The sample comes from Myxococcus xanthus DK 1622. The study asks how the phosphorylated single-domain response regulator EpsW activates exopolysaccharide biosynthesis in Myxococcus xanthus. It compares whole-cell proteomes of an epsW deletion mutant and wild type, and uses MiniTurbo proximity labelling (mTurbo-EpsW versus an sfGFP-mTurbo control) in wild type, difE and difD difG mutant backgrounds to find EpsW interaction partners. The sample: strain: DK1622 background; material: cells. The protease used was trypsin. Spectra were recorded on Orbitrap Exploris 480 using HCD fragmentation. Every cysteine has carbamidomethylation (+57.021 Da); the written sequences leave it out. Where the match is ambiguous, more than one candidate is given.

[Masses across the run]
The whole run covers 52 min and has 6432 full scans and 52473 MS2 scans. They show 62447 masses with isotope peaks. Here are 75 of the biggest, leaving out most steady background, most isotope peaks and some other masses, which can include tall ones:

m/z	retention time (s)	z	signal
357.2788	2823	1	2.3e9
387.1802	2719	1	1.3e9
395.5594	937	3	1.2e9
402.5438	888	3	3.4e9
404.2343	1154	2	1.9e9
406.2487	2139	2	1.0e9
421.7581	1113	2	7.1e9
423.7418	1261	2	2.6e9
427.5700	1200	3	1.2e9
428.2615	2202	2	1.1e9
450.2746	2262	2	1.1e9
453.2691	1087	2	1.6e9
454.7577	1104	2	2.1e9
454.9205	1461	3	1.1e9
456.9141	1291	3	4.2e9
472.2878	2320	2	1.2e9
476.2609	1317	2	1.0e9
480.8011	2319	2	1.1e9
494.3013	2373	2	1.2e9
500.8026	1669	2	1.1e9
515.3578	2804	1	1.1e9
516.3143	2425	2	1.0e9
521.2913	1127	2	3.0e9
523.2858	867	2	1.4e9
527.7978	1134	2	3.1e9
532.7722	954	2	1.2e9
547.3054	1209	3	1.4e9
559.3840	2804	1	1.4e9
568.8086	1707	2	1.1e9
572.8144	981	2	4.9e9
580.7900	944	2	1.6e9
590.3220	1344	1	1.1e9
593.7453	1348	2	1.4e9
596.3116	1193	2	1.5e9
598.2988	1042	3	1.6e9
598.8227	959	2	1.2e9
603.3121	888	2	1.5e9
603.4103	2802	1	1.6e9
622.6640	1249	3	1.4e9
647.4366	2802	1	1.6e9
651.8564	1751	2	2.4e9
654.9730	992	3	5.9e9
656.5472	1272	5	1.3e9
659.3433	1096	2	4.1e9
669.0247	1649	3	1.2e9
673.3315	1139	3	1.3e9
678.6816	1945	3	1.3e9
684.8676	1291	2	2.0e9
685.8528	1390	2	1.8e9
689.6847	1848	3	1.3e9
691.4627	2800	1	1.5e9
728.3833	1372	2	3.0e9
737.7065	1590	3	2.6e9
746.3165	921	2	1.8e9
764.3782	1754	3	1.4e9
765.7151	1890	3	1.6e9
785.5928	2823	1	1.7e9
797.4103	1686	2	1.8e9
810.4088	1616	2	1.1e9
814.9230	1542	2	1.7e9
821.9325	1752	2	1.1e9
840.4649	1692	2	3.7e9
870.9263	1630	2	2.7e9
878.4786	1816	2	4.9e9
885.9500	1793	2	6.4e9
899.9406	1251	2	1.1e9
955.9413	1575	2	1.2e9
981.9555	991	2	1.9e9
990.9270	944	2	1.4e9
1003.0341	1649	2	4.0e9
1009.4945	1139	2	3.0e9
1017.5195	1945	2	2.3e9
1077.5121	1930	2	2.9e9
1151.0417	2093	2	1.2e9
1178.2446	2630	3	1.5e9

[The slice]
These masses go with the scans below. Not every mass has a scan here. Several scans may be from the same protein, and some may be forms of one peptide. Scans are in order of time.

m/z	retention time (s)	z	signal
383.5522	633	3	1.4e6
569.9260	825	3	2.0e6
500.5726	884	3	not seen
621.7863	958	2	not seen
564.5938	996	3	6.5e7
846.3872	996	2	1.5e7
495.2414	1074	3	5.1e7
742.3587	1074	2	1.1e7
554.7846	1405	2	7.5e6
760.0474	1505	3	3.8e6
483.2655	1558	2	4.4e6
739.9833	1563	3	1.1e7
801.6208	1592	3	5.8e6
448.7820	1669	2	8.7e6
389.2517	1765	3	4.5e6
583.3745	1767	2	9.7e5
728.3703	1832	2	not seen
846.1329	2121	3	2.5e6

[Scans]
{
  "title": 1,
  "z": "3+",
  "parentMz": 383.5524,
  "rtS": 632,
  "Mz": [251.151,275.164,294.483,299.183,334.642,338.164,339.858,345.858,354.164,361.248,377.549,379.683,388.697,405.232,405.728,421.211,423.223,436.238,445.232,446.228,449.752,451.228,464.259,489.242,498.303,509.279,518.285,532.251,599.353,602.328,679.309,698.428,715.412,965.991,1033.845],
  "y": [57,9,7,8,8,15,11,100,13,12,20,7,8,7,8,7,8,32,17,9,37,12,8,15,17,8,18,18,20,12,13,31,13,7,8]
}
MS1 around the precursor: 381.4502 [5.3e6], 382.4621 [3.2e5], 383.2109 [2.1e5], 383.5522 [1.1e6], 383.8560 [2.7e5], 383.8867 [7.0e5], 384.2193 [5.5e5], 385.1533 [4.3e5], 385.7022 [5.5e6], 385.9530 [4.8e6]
Interpretation: LHAEVTHTLK
Est. probability: 99%
Fragment annotation: 361.248 is y3 +TLK; 498.303 is y4 +H; 599.353 is y5 +T; 698.428 is y6 +V; 449.752 is y8^2 +AE; 518.285 is y9^2 +H; 345.858 is y9^3; 251.151 is b2 +LH; 451.228 is b4 +AE; 445.232 is b8^2; 405.232 is y7-H2O^2; 405.728 is y7-NH3^2; 509.279 is y9-H2O^2; 377.549 is p-H2O^3
Further peaks fit a co-eluting peptide: RAAHLLDQAR (3+, m/z 384.22): 299.183 is b3; 489.242 is y4; 602.328 is y5; 715.412 is y6

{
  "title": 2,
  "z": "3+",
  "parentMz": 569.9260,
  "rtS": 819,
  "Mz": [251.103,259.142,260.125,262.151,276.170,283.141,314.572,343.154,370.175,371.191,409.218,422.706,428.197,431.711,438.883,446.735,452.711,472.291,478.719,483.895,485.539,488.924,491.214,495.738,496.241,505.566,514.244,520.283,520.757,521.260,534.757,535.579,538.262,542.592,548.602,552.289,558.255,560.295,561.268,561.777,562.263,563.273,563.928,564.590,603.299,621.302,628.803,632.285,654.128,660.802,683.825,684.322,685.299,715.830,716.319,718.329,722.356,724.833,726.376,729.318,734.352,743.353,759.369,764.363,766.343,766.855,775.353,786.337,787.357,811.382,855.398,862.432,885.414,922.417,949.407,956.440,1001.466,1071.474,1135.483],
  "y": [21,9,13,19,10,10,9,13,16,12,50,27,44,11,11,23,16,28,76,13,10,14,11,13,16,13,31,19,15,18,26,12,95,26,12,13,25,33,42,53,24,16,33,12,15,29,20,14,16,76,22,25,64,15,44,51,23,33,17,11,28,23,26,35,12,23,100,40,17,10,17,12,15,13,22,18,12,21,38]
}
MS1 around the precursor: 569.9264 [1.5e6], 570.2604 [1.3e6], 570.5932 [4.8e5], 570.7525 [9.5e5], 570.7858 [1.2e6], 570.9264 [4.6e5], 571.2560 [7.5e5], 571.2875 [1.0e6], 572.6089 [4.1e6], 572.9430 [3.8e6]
Interpretation: SATQGKGEYTM[+15.9949]EFSR
Est. probability: 99%
Fragment annotation: 262.151 is y2 +SR; 409.218 is y3 +F; 538.262 is y4 +E; 685.299 is y5 +M[+15.9949]; 343.154 is y5^2; 786.337 is y6 +T; 949.407 is y7 +Y; 1135.483 is y9 +GE; 632.285 is y10^2 +K; 660.802 is y11^2 +G; 724.833 is y12^2 +Q; 775.353 is y13^2 +T; 260.125 is b3 +SAT; 759.369 is b8; 922.417 is b9 +Y; 621.302 is y5-CH4SO; 885.414 is y7-CH4SO; 1071.474 is y9-CH4SO; 628.803 is y11-CH4SO^2; 715.830 is y12-H2O^2; 716.319 is y12-NH3^2; 743.353 is y13-CH4SO^2; 766.343 is y13-H2O^2; 370.175 is b4-H2O; 452.711 is b9-H2O^2; 563.928 is p-H2O^3

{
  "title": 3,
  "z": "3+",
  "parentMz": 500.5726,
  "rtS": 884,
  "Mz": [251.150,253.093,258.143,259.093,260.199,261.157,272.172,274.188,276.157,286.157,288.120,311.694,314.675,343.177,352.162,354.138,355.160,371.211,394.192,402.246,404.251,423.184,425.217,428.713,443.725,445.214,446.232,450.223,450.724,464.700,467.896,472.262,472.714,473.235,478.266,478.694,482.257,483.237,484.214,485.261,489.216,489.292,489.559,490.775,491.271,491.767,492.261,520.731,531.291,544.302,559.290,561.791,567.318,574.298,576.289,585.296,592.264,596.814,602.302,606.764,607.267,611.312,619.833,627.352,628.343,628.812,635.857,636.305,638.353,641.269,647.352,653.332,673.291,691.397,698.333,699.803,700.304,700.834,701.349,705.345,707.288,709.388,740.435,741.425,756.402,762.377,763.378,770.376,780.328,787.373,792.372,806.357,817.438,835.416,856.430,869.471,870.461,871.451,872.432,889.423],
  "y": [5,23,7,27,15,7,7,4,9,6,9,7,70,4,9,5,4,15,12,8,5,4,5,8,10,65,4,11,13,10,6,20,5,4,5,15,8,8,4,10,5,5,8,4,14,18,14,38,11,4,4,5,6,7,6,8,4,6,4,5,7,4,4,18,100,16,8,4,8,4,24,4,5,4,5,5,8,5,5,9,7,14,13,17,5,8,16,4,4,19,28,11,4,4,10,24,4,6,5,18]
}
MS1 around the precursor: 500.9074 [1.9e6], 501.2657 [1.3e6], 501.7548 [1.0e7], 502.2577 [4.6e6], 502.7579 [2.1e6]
Interpretation: NESEALM[+15.9949]AAYKEK
Est. probability: 90%
Fragment annotation: 276.157 is y2 +EK; 404.251 is y3 +K; 567.318 is y4 +Y; 638.353 is y5 +A; 709.388 is y6 +A; 856.430 is y7 +M[+15.9949]; 428.713 is y7^2; 485.261 is y8^2 +L; 585.296 is y10^2 +EA; 628.812 is y11^2 +S; 258.143 is y2-H2O; 576.289 is y10-H2O^2; 596.814 is y11-CH4SO^2

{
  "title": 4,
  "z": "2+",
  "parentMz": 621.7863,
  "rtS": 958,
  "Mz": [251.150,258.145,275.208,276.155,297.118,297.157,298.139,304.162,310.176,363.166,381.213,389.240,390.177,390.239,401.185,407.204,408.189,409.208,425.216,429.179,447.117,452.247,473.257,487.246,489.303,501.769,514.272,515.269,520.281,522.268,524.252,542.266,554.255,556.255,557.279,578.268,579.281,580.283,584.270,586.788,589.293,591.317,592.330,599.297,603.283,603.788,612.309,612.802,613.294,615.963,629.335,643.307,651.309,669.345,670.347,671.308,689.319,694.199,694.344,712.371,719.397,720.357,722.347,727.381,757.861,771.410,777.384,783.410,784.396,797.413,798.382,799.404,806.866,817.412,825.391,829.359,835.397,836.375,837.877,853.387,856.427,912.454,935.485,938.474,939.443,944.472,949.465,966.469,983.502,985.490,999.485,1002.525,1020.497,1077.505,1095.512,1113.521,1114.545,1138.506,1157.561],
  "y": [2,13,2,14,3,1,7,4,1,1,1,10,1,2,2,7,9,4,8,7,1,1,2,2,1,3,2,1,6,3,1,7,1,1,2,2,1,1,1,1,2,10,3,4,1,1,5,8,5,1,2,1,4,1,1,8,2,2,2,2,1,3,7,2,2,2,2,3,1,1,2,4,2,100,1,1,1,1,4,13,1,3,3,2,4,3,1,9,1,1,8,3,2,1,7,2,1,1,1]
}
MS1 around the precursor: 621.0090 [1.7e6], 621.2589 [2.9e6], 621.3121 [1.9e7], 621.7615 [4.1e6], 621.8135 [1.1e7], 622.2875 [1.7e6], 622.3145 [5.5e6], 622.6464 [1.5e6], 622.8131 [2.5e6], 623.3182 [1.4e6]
Compared with scan 3, the neutral mass is about 257.14 Da lighter. Moved by the same mass: scan 3's y4 to 310.176 (y2 here), y5 to 381.213 (y3 here), y6 to 452.247 (y4 here), y7 to 599.297 (y5 here).
Interpretation: NESEALM[+15.9949]AAYK
Est. probability: 90%
Fragment annotation: 310.176 is y2 +YK; 381.213 is y3 +A; 452.247 is y4 +A; 599.297 is y5 +M[+15.9949]; 712.371 is y6 +L; 783.410 is y7 +A; 912.454 is y8 +E; 999.485 is y9 +S; 935.485 is y9-CH4SO; 556.255 is y10-NH3^2

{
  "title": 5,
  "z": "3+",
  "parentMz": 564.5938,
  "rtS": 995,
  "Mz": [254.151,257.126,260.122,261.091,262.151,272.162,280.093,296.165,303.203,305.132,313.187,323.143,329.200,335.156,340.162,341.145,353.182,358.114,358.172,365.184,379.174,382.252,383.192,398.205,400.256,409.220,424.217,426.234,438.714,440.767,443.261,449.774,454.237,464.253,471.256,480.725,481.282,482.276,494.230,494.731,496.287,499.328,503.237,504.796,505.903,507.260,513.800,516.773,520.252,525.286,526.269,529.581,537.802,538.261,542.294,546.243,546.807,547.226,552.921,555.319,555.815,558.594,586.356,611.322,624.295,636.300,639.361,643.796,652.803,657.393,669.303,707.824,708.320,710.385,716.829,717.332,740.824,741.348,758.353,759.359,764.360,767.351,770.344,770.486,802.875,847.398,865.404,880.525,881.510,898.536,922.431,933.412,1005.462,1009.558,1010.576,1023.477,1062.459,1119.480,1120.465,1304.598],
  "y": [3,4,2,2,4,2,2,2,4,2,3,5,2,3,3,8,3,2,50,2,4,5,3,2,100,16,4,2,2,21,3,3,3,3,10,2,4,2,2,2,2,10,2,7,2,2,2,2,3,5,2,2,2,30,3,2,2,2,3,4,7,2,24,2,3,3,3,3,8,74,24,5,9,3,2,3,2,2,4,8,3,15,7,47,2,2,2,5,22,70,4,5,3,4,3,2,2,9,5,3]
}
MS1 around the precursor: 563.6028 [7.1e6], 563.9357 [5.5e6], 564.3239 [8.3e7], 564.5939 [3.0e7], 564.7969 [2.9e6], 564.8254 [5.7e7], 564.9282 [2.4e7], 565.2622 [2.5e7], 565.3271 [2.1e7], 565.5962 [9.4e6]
Against scan 2, this peptide measures about 16.00 Da lighter. The peaks in common include scan 2's b3, b8, b9, y2, y3 and y4. Shifted by that mass, divided by the ion's charge: scan 2's y5 to 669.303, y5^2 to 335.156, y6 to 770.344, y7 to 933.412, y9 to 1119.480.
Interpretation: SATQGKGEYTMEFSR
Est. probability: 99%
Fragment annotation: 262.151 is y2 +SR; 409.220 is y3 +F; 538.261 is y4 +E; 669.303 is y5 +M; 335.156 is y5^2; 770.344 is y6 +T; 933.412 is y7 +Y; 1062.459 is y8 +E; 1119.480 is y9 +G; 624.295 is y10^2 +K; 1304.598 is y11 +G; 652.803 is y11^2; 716.829 is y12^2 +Q; 767.351 is y13^2 +T; 802.875 is y14^2 +A; 260.122 is b3 +SAT; 759.359 is b8; 922.431 is b9 +Y; 1023.477 is b10 +T; 520.252 is y4-H2O; 643.796 is y11-H2O^2; 707.824 is y12-H2O^2; 708.320 is y12-NH3^2; 758.353 is y13-H2O^2; 741.348 is b8-H2O; 1005.462 is b10-H2O; 503.237 is b10-H2O^2; 558.594 is p-H2O^3; 717.332 is y12^2 iso1
Further peaks fit a co-eluting peptide: TQQIASVPVGK (2+, m/z 564.32): 303.203 is y3; 358.172 is b3; 400.256 is y4; 471.256 is b4; 499.328 is y5; 542.294 is b5; 586.356 is y6; 657.393 is y7; 898.536 is y9

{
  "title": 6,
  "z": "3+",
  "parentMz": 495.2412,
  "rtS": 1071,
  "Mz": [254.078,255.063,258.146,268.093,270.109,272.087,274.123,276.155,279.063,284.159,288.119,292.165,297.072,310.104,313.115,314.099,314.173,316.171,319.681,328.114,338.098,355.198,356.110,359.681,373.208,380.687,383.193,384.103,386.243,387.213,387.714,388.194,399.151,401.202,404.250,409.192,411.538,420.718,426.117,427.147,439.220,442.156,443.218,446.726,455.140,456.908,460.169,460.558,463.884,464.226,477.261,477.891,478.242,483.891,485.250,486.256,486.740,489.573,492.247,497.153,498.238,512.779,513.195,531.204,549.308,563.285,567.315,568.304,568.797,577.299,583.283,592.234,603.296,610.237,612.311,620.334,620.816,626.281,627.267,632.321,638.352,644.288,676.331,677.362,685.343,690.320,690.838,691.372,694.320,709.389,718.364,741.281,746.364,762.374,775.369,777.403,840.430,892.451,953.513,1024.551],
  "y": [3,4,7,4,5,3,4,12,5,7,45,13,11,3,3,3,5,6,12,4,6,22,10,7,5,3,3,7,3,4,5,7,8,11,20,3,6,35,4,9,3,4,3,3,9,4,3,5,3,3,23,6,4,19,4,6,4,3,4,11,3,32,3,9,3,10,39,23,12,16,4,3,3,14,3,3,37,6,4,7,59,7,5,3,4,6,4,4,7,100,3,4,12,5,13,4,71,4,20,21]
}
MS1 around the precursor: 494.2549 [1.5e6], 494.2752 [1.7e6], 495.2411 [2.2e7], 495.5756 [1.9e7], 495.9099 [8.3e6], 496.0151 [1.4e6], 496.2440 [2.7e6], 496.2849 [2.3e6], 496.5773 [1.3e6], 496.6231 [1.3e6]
Relative to scan 3, the neutral mass is about 15.99 Da lighter. Shared peaks include that scan's y2, y3, y4, y5 and y6. Moved by the same mass, divided by the ion's charge: scan 3's y7 to 840.430, y7^2 to 420.718, y8^2 to 477.261, y10^2 to 577.299, y11^2 to 620.816.
Interpretation: NESEALMAAYKEK
Est. probability: 99%
Fragment annotation: 276.155 is y2 +EK; 404.250 is y3 +K; 567.315 is y4 +Y; 284.159 is y4^2; 638.352 is y5 +A; 319.681 is y5^2; 709.389 is y6 +A; 355.198 is y6^2; 840.430 is y7 +M; 420.718 is y7^2; 953.513 is y8 +L; 477.261 is y8^2; 1024.551 is y9 +A; 512.779 is y9^2; 577.299 is y10^2 +E; 620.816 is y11^2 +S; 685.343 is y12^2 +E; 460.169 is b4; 531.204 is b5 +A; 644.288 is b6 +L; 258.146 is y2-H2O; 386.243 is y3-H2O; 549.308 is y4-H2O; 691.372 is y6-H2O; 676.331 is y12-H2O^2; 313.115 is b3-H2O; 314.099 is b3-NH3; 442.156 is b4-H2O; 513.195 is b5-H2O; 626.281 is b6-H2O; 627.267 is b6-NH3; 270.109 is int(SEA-H2O); 274.123 is int(MAA); 288.119 is int(SEA); 292.165 is int(YK); 314.173 is int(EAL); 316.171 is int(ALM); 401.202 is int(SEAL); 492.247 is int(AYKE)

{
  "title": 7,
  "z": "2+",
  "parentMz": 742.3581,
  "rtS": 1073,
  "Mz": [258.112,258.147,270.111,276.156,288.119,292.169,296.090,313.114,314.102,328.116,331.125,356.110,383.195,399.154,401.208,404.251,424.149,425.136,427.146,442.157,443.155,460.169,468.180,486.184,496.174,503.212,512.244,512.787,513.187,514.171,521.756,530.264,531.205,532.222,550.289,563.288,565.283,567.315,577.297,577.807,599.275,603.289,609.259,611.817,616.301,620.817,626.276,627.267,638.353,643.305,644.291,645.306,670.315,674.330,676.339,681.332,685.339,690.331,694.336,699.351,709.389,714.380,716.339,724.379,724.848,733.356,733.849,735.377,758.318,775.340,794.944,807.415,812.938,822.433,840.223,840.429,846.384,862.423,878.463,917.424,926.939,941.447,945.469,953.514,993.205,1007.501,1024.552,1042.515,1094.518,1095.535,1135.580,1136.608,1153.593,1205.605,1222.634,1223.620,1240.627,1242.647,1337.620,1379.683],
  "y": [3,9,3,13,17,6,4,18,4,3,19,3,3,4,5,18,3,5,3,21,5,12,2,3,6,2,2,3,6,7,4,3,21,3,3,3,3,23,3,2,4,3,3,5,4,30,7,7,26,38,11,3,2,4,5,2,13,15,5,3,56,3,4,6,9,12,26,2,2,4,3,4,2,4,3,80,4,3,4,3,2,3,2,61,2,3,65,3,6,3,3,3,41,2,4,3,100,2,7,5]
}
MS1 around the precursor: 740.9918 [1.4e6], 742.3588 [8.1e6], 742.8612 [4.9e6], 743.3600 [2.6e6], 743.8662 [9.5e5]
Same neutral mass as scan 6, in a different charge state and at about the same time. Shared peaks include scan 6's y5, y6, y7, y8, y9, y10^2, y11^2 and y12^2.
Interpretation: NESEALMAAYKEK
Est. probability: 99%
Fragment annotation: 276.156 is y2 +EK; 404.251 is y3 +K; 567.315 is y4 +Y; 638.353 is y5 +A; 709.389 is y6 +A; 840.429 is y7 +M; 953.514 is y8 +L; 1024.552 is y9 +A; 1153.593 is y10 +E; 577.297 is y10^2; 1240.627 is y11 +S; 620.817 is y11^2; 685.339 is y12^2 +E; 331.125 is b3 +NES; 460.169 is b4 +E; 531.205 is b5 +A; 644.291 is b6 +L; 258.147 is y2-H2O; 550.289 is y4-NH3; 1135.580 is y10-H2O; 611.817 is y11-H2O^2; 676.339 is y12-H2O^2; 313.114 is b3-H2O; 314.102 is b3-NH3; 442.157 is b4-H2O; 626.276 is b6-H2O; 627.267 is b6-NH3; 503.212 is a5; 733.356 is p-H2O^2; 733.849 is p-NH3^2; 270.111 is int(SEA-H2O); 288.119 is int(SEA); 292.169 is int(YK)

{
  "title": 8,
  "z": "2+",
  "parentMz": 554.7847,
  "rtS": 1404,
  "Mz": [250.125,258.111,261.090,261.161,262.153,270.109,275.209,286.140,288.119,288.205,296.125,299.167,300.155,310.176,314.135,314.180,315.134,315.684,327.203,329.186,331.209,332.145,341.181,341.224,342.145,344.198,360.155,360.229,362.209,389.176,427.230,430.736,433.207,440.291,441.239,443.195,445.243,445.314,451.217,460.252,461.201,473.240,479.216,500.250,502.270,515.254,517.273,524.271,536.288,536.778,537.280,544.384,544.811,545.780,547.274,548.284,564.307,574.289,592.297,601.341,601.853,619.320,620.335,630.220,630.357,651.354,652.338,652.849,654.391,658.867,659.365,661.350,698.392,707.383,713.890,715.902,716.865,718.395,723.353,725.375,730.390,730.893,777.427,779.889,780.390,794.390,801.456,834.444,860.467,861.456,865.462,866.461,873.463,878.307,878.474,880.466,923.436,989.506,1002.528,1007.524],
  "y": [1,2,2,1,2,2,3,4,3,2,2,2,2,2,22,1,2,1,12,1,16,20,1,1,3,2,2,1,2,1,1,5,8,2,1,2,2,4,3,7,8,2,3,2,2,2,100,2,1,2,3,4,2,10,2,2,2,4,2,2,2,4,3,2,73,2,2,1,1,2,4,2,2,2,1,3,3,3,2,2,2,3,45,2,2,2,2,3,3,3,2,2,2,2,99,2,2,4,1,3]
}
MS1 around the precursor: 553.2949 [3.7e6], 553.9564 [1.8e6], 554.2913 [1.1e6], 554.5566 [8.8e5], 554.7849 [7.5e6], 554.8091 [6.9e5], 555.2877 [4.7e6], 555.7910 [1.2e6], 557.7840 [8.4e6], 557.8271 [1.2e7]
Interpretation: TETFLGEVGR
Est. probability: 99%
Fragment annotation: 331.209 is y3 +VGR; 460.252 is y4 +E; 517.273 is y5 +G; 630.357 is y6 +L; 315.684 is y6^2; 777.427 is y7 +F; 878.474 is y8 +T; 1007.524 is y9 +E; 332.145 is b3 +TET; 479.216 is b4 +F; 592.297 is b5 +L; 314.180 is y3-NH3; 500.250 is y5-NH3; 860.467 is y8-H2O; 430.736 is y8-H2O^2; 989.506 is y9-H2O; 314.135 is b3-H2O; 461.201 is b4-H2O; 574.289 is b5-H2O; 451.217 is a4; 564.307 is a5; 545.780 is p-H2O^2; 261.161 is int(FL); 286.140 is int(GEV); 300.155 is int(LGE); 344.198 is int(TFL-H2O); 362.209 is int(TFL)

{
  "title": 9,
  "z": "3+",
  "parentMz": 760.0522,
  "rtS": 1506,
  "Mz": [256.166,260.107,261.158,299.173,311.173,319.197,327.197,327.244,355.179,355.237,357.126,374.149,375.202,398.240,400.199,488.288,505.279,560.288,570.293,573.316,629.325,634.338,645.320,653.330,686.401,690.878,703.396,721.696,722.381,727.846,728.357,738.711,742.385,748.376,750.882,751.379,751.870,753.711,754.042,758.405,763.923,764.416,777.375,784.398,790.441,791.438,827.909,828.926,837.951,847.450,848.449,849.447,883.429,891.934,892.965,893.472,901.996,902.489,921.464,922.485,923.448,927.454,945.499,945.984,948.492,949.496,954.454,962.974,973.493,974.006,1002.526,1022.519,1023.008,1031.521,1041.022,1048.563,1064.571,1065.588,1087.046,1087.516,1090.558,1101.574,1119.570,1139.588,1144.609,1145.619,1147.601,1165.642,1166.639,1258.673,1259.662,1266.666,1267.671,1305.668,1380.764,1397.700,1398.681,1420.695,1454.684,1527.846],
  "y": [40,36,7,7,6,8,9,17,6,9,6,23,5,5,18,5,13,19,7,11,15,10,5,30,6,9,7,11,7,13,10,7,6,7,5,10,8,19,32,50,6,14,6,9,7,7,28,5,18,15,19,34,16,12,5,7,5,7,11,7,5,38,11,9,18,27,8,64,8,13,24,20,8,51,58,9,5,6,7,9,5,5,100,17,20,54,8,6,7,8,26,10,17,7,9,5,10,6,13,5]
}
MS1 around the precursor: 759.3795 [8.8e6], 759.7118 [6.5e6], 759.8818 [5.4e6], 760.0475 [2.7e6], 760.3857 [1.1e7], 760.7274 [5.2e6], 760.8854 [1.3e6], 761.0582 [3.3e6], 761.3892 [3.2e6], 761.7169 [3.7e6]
Interpretation: no confident match
Some peaks fit a peptide that may have been co-isolated: MQNPVTGSGGMLIGR (2+, m/z 759.38): 260.107 is b2; 374.149 is b3; 703.396 is y7; 847.450 is y9; 948.492 is y10; 1144.609 is y12

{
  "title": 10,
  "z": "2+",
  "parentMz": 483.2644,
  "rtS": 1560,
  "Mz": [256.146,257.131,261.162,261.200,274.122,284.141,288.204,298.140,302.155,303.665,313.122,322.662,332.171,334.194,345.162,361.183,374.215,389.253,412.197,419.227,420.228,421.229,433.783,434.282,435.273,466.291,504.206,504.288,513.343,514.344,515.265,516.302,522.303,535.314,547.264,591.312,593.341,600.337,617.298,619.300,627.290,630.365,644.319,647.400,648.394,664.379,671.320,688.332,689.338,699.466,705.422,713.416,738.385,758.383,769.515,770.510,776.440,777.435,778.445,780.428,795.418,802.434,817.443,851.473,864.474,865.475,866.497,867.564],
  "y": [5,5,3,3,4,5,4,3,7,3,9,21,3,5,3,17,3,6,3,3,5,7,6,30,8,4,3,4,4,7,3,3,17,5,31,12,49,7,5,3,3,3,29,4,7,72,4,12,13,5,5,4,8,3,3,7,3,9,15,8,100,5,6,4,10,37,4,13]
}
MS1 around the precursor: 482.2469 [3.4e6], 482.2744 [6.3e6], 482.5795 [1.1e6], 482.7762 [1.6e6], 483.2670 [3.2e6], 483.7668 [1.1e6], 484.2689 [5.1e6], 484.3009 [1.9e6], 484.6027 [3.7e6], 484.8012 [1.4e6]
Interpretation: AVMAASFLR
Est. probability: 99%
Fragment annotation: 288.204 is y2 +LR; 435.273 is y3 +F; 522.303 is y4 +S; 593.341 is y5 +A; 664.379 is y6 +A; 795.418 is y7 +M; 302.155 is b3 +AVM; 504.288 is y4-H2O; 284.141 is b3-H2O; 274.122 is int(MAA); 419.227 is int(ASFL)

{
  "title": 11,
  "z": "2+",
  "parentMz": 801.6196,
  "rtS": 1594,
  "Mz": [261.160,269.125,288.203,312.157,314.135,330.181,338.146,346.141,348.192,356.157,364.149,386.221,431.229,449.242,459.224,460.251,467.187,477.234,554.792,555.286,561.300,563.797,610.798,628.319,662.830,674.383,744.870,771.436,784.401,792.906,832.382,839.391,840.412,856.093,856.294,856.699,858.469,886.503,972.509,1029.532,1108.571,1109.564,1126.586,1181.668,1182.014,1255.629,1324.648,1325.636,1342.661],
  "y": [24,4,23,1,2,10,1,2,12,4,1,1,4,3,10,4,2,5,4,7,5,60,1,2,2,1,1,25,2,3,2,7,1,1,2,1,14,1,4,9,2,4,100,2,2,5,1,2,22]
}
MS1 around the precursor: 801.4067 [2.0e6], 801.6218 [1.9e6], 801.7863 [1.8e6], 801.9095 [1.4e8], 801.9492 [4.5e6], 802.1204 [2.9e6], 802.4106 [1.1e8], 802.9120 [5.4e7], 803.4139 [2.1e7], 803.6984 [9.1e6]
Interpretation: unidentified
Some peaks fit a peptide that may have been co-isolated: FLSEPGNSPLTGDLR (2+, m/z 801.91): 261.160 is b2; 288.203 is y2; 348.192 is b3; 460.251 is y4; 477.234 is b4; 561.300 is y5; 674.383 is y6; 771.436 is y7; 832.382 is b8; 858.469 is y8; 972.509 is y9; 1029.532 is y10; 1126.586 is y11; 1255.629 is y12; 1342.661 is y13

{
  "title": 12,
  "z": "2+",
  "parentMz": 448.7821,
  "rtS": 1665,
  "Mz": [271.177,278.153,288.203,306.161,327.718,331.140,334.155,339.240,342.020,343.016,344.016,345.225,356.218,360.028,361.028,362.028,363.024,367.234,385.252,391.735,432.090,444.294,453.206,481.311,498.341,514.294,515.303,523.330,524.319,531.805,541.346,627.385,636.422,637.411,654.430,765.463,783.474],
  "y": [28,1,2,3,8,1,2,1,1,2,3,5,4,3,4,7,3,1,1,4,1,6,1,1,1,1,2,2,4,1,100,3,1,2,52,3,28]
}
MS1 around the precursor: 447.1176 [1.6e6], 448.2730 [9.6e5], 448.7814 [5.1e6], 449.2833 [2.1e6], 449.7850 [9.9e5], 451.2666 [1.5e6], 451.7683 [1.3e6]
Interpretation: IELPVGLR
Est. probability: 99%
Fragment annotation: 288.203 is y2 +LR; 345.225 is y3 +G; 444.294 is y4 +V; 541.346 is y5 +P; 271.177 is y5^2; 654.430 is y6 +L; 327.718 is y6^2; 783.474 is y7 +E; 356.218 is b3 +IEL; 524.319 is y5-NH3; 765.463 is y7-H2O; 367.234 is int(LPVG)

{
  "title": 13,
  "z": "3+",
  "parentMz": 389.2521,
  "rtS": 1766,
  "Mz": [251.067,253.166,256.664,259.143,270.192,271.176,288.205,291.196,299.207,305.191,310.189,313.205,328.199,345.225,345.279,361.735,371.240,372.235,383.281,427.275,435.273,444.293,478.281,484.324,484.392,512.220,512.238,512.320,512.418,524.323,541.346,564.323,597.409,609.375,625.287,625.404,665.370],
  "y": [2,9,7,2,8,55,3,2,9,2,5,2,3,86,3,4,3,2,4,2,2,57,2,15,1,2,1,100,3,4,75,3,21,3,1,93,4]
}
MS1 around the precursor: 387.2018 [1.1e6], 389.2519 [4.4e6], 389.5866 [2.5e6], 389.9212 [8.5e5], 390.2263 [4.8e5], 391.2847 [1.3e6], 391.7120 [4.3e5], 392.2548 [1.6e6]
Against scan 12, this peptide measures about 269.18 Da heavier. The peaks in common include that scan's y2, y3, y4, y5 and y5^2. Moved by the same mass: that scan's b3 to 625.404 (b5 here).
Interpretation: LRIELPVGLR
Est. probability: 99%
Fragment annotation: 288.205 is y2 +LR; 345.225 is y3 +G; 444.293 is y4 +V; 541.346 is y5 +P; 271.176 is y5^2; 270.192 is b2 +LR; 383.281 is b3 +I; 512.320 is b4 +E; 256.664 is b4^2; 625.404 is b5 +L; 313.205 is b5^2; 361.735 is b6^2 +P; 328.199 is y3-NH3; 524.323 is y5-NH3; 253.166 is b2-NH3; 484.324 is a4; 597.409 is a5

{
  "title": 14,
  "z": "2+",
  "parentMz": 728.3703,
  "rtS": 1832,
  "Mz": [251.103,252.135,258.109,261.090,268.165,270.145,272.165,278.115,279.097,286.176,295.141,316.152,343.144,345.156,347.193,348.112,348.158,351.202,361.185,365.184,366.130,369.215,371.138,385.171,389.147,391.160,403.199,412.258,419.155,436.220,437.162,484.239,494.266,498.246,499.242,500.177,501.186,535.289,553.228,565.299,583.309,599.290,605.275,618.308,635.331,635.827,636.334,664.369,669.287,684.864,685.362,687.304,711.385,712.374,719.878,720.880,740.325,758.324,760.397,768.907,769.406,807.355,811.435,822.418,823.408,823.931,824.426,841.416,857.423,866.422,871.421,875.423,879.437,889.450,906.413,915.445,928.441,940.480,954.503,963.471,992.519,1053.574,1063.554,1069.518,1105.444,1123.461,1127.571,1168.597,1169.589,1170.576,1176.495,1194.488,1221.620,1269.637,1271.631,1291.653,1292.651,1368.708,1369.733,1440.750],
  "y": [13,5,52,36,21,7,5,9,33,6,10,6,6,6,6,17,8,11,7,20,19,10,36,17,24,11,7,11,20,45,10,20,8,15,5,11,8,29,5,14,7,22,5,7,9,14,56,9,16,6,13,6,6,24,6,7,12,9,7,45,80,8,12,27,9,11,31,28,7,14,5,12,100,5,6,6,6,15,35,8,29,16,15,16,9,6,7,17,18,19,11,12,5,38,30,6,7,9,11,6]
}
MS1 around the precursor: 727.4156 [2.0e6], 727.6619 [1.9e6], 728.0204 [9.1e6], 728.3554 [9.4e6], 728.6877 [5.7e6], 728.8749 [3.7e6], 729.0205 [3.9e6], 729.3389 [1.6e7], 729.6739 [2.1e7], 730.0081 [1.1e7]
Interpretation: ALTTEEFVAFAEK
Est. probability: 90%
Fragment annotation: 347.193 is y3 +AEK; 494.266 is y4 +F; 565.299 is y5 +A; 664.369 is y6 +V; 811.435 is y7 +F; 940.480 is y8 +E; 1069.518 is y9 +E; 1170.576 is y10 +T; 1271.631 is y11 +T; 286.176 is b3 +ALT; 268.165 is b3-H2O; 369.215 is b4-H2O
Further peaks fit a co-eluting peptide: EQMEQPAVTDVLELTHDAR (3+, m/z 728.02): 258.109 is b2; 361.185 is y3; 389.147 is b3; 498.246 is y4; 599.290 is y5; 712.374 is y6; 841.416 is y7; 954.503 is y8; 1053.574 is y9; 1168.597 is y10; 1269.637 is y11; 1368.708 is y12

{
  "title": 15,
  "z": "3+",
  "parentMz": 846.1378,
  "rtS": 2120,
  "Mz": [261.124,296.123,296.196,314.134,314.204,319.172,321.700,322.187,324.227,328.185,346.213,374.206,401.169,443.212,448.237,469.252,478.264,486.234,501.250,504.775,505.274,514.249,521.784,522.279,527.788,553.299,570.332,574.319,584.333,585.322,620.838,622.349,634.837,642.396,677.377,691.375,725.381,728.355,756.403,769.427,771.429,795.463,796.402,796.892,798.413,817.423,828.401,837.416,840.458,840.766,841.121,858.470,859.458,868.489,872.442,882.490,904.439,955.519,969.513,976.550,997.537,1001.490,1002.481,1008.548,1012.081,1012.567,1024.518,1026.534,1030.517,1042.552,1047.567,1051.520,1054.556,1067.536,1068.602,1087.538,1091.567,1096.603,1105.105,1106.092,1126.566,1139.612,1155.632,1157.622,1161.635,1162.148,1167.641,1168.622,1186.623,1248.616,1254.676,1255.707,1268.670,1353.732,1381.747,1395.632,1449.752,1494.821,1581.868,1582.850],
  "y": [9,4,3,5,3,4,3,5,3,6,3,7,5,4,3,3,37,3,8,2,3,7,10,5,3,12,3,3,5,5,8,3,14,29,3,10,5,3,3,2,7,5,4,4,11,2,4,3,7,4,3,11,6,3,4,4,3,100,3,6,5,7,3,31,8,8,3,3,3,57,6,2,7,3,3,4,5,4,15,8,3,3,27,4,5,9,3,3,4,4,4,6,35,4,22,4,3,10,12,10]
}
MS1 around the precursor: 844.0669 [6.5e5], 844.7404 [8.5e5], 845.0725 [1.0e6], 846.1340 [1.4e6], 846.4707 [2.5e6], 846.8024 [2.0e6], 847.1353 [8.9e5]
Interpretation: DVIDAAGRPLPYILSPSEPILGSR
Est. probability: 90%
Fragment annotation: 319.172 is y3 +GSR; 642.396 is y6 +PIL; 321.700 is y6^2; 771.429 is y7 +E; 858.470 is y8 +S; 955.519 is y9 +P; 478.264 is y9^2; 1042.552 is y10 +S; 521.784 is y10^2; 1155.632 is y11 +L; 976.550 is y18^2; 1012.081 is y19^2 +A; 1105.105 is y21^2 +DA; 1161.635 is y22^2 +I; 328.185 is b3 +DVI; 443.212 is b4 +D; 514.249 is b5 +A; 798.413 is b8 +AGR; 448.237 is b9^2 +P; 1008.548 is b10 +L; 504.775 is b10^2; 553.299 is b11^2 +P; 1268.670 is b12 +Y; 634.837 is b12^2; 1381.747 is b13 +I; 691.375 is b13^2; 1494.821 is b14 +L; 1581.868 is b15 +S; 469.252 is y9-H2O^2; 756.403 is y14-NH3^2; 1096.603 is y21-NH3^2; 840.458 is p-NH3^3; 261.124 is int(PY); 296.123 is int(PSE-H2O); 314.134 is int(PSE); 324.227 is int(PIL); 374.206 is int(LPY); 401.169 is int(SPSE); 505.274 is b10^2 iso1

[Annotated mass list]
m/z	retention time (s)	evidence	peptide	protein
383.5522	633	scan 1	LHAEVTHTLK	Aminopeptidase N (Q1D232)
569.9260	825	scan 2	SATQGKGEYTM[+15.9949]EFSR	fusA1
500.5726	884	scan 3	NESEALM[+15.9949]AAYKEK	fusA1
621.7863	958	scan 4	NESEALM[+15.9949]AAYK	fusA1
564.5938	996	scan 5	SATQGKGEYTMEFSR	fusA1
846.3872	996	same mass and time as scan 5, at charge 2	SATQGKGEYTMEFSR	fusA1
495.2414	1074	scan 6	NESEALMAAYKEK	fusA1
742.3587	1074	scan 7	NESEALMAAYKEK	fusA1
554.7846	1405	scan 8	TETFLGEVGR	Aminopeptidase N (Q1D232)
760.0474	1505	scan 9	unassigned	-
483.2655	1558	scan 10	AVMAASFLR	Aminopeptidase N (Q1D232)
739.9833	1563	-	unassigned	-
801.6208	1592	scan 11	unassigned	-
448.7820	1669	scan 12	IELPVGLR	Aminopeptidase N (Q1D232)
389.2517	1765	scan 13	LRIELPVGLR	Aminopeptidase N (Q1D232)
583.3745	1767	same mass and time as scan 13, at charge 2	LRIELPVGLR	Aminopeptidase N (Q1D232)
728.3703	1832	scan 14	ALTTEEFVAFAEK	Aminopeptidase N (Q1D232)
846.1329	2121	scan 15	DVIDAAGRPLPYILSPSEPILGSR	Aminopeptidase N (Q1D232)

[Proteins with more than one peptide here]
- Scans 1, 8, 10, 12, 13, 14 and 15: 7 peptides of Aminopeptidase N (MXAN_5137, Q1D232). These scans cover residues 33-42, 60-93, 161-169, 407-419 and 528-537 of its 584 residues.
- Scans 2, 3, 4, 5, 6 and 7: 3 peptides of Elongation factor G 1 (fusA1, Q1D9P5). These scans cover residues 662-676 and 683-695 of its 704 residues.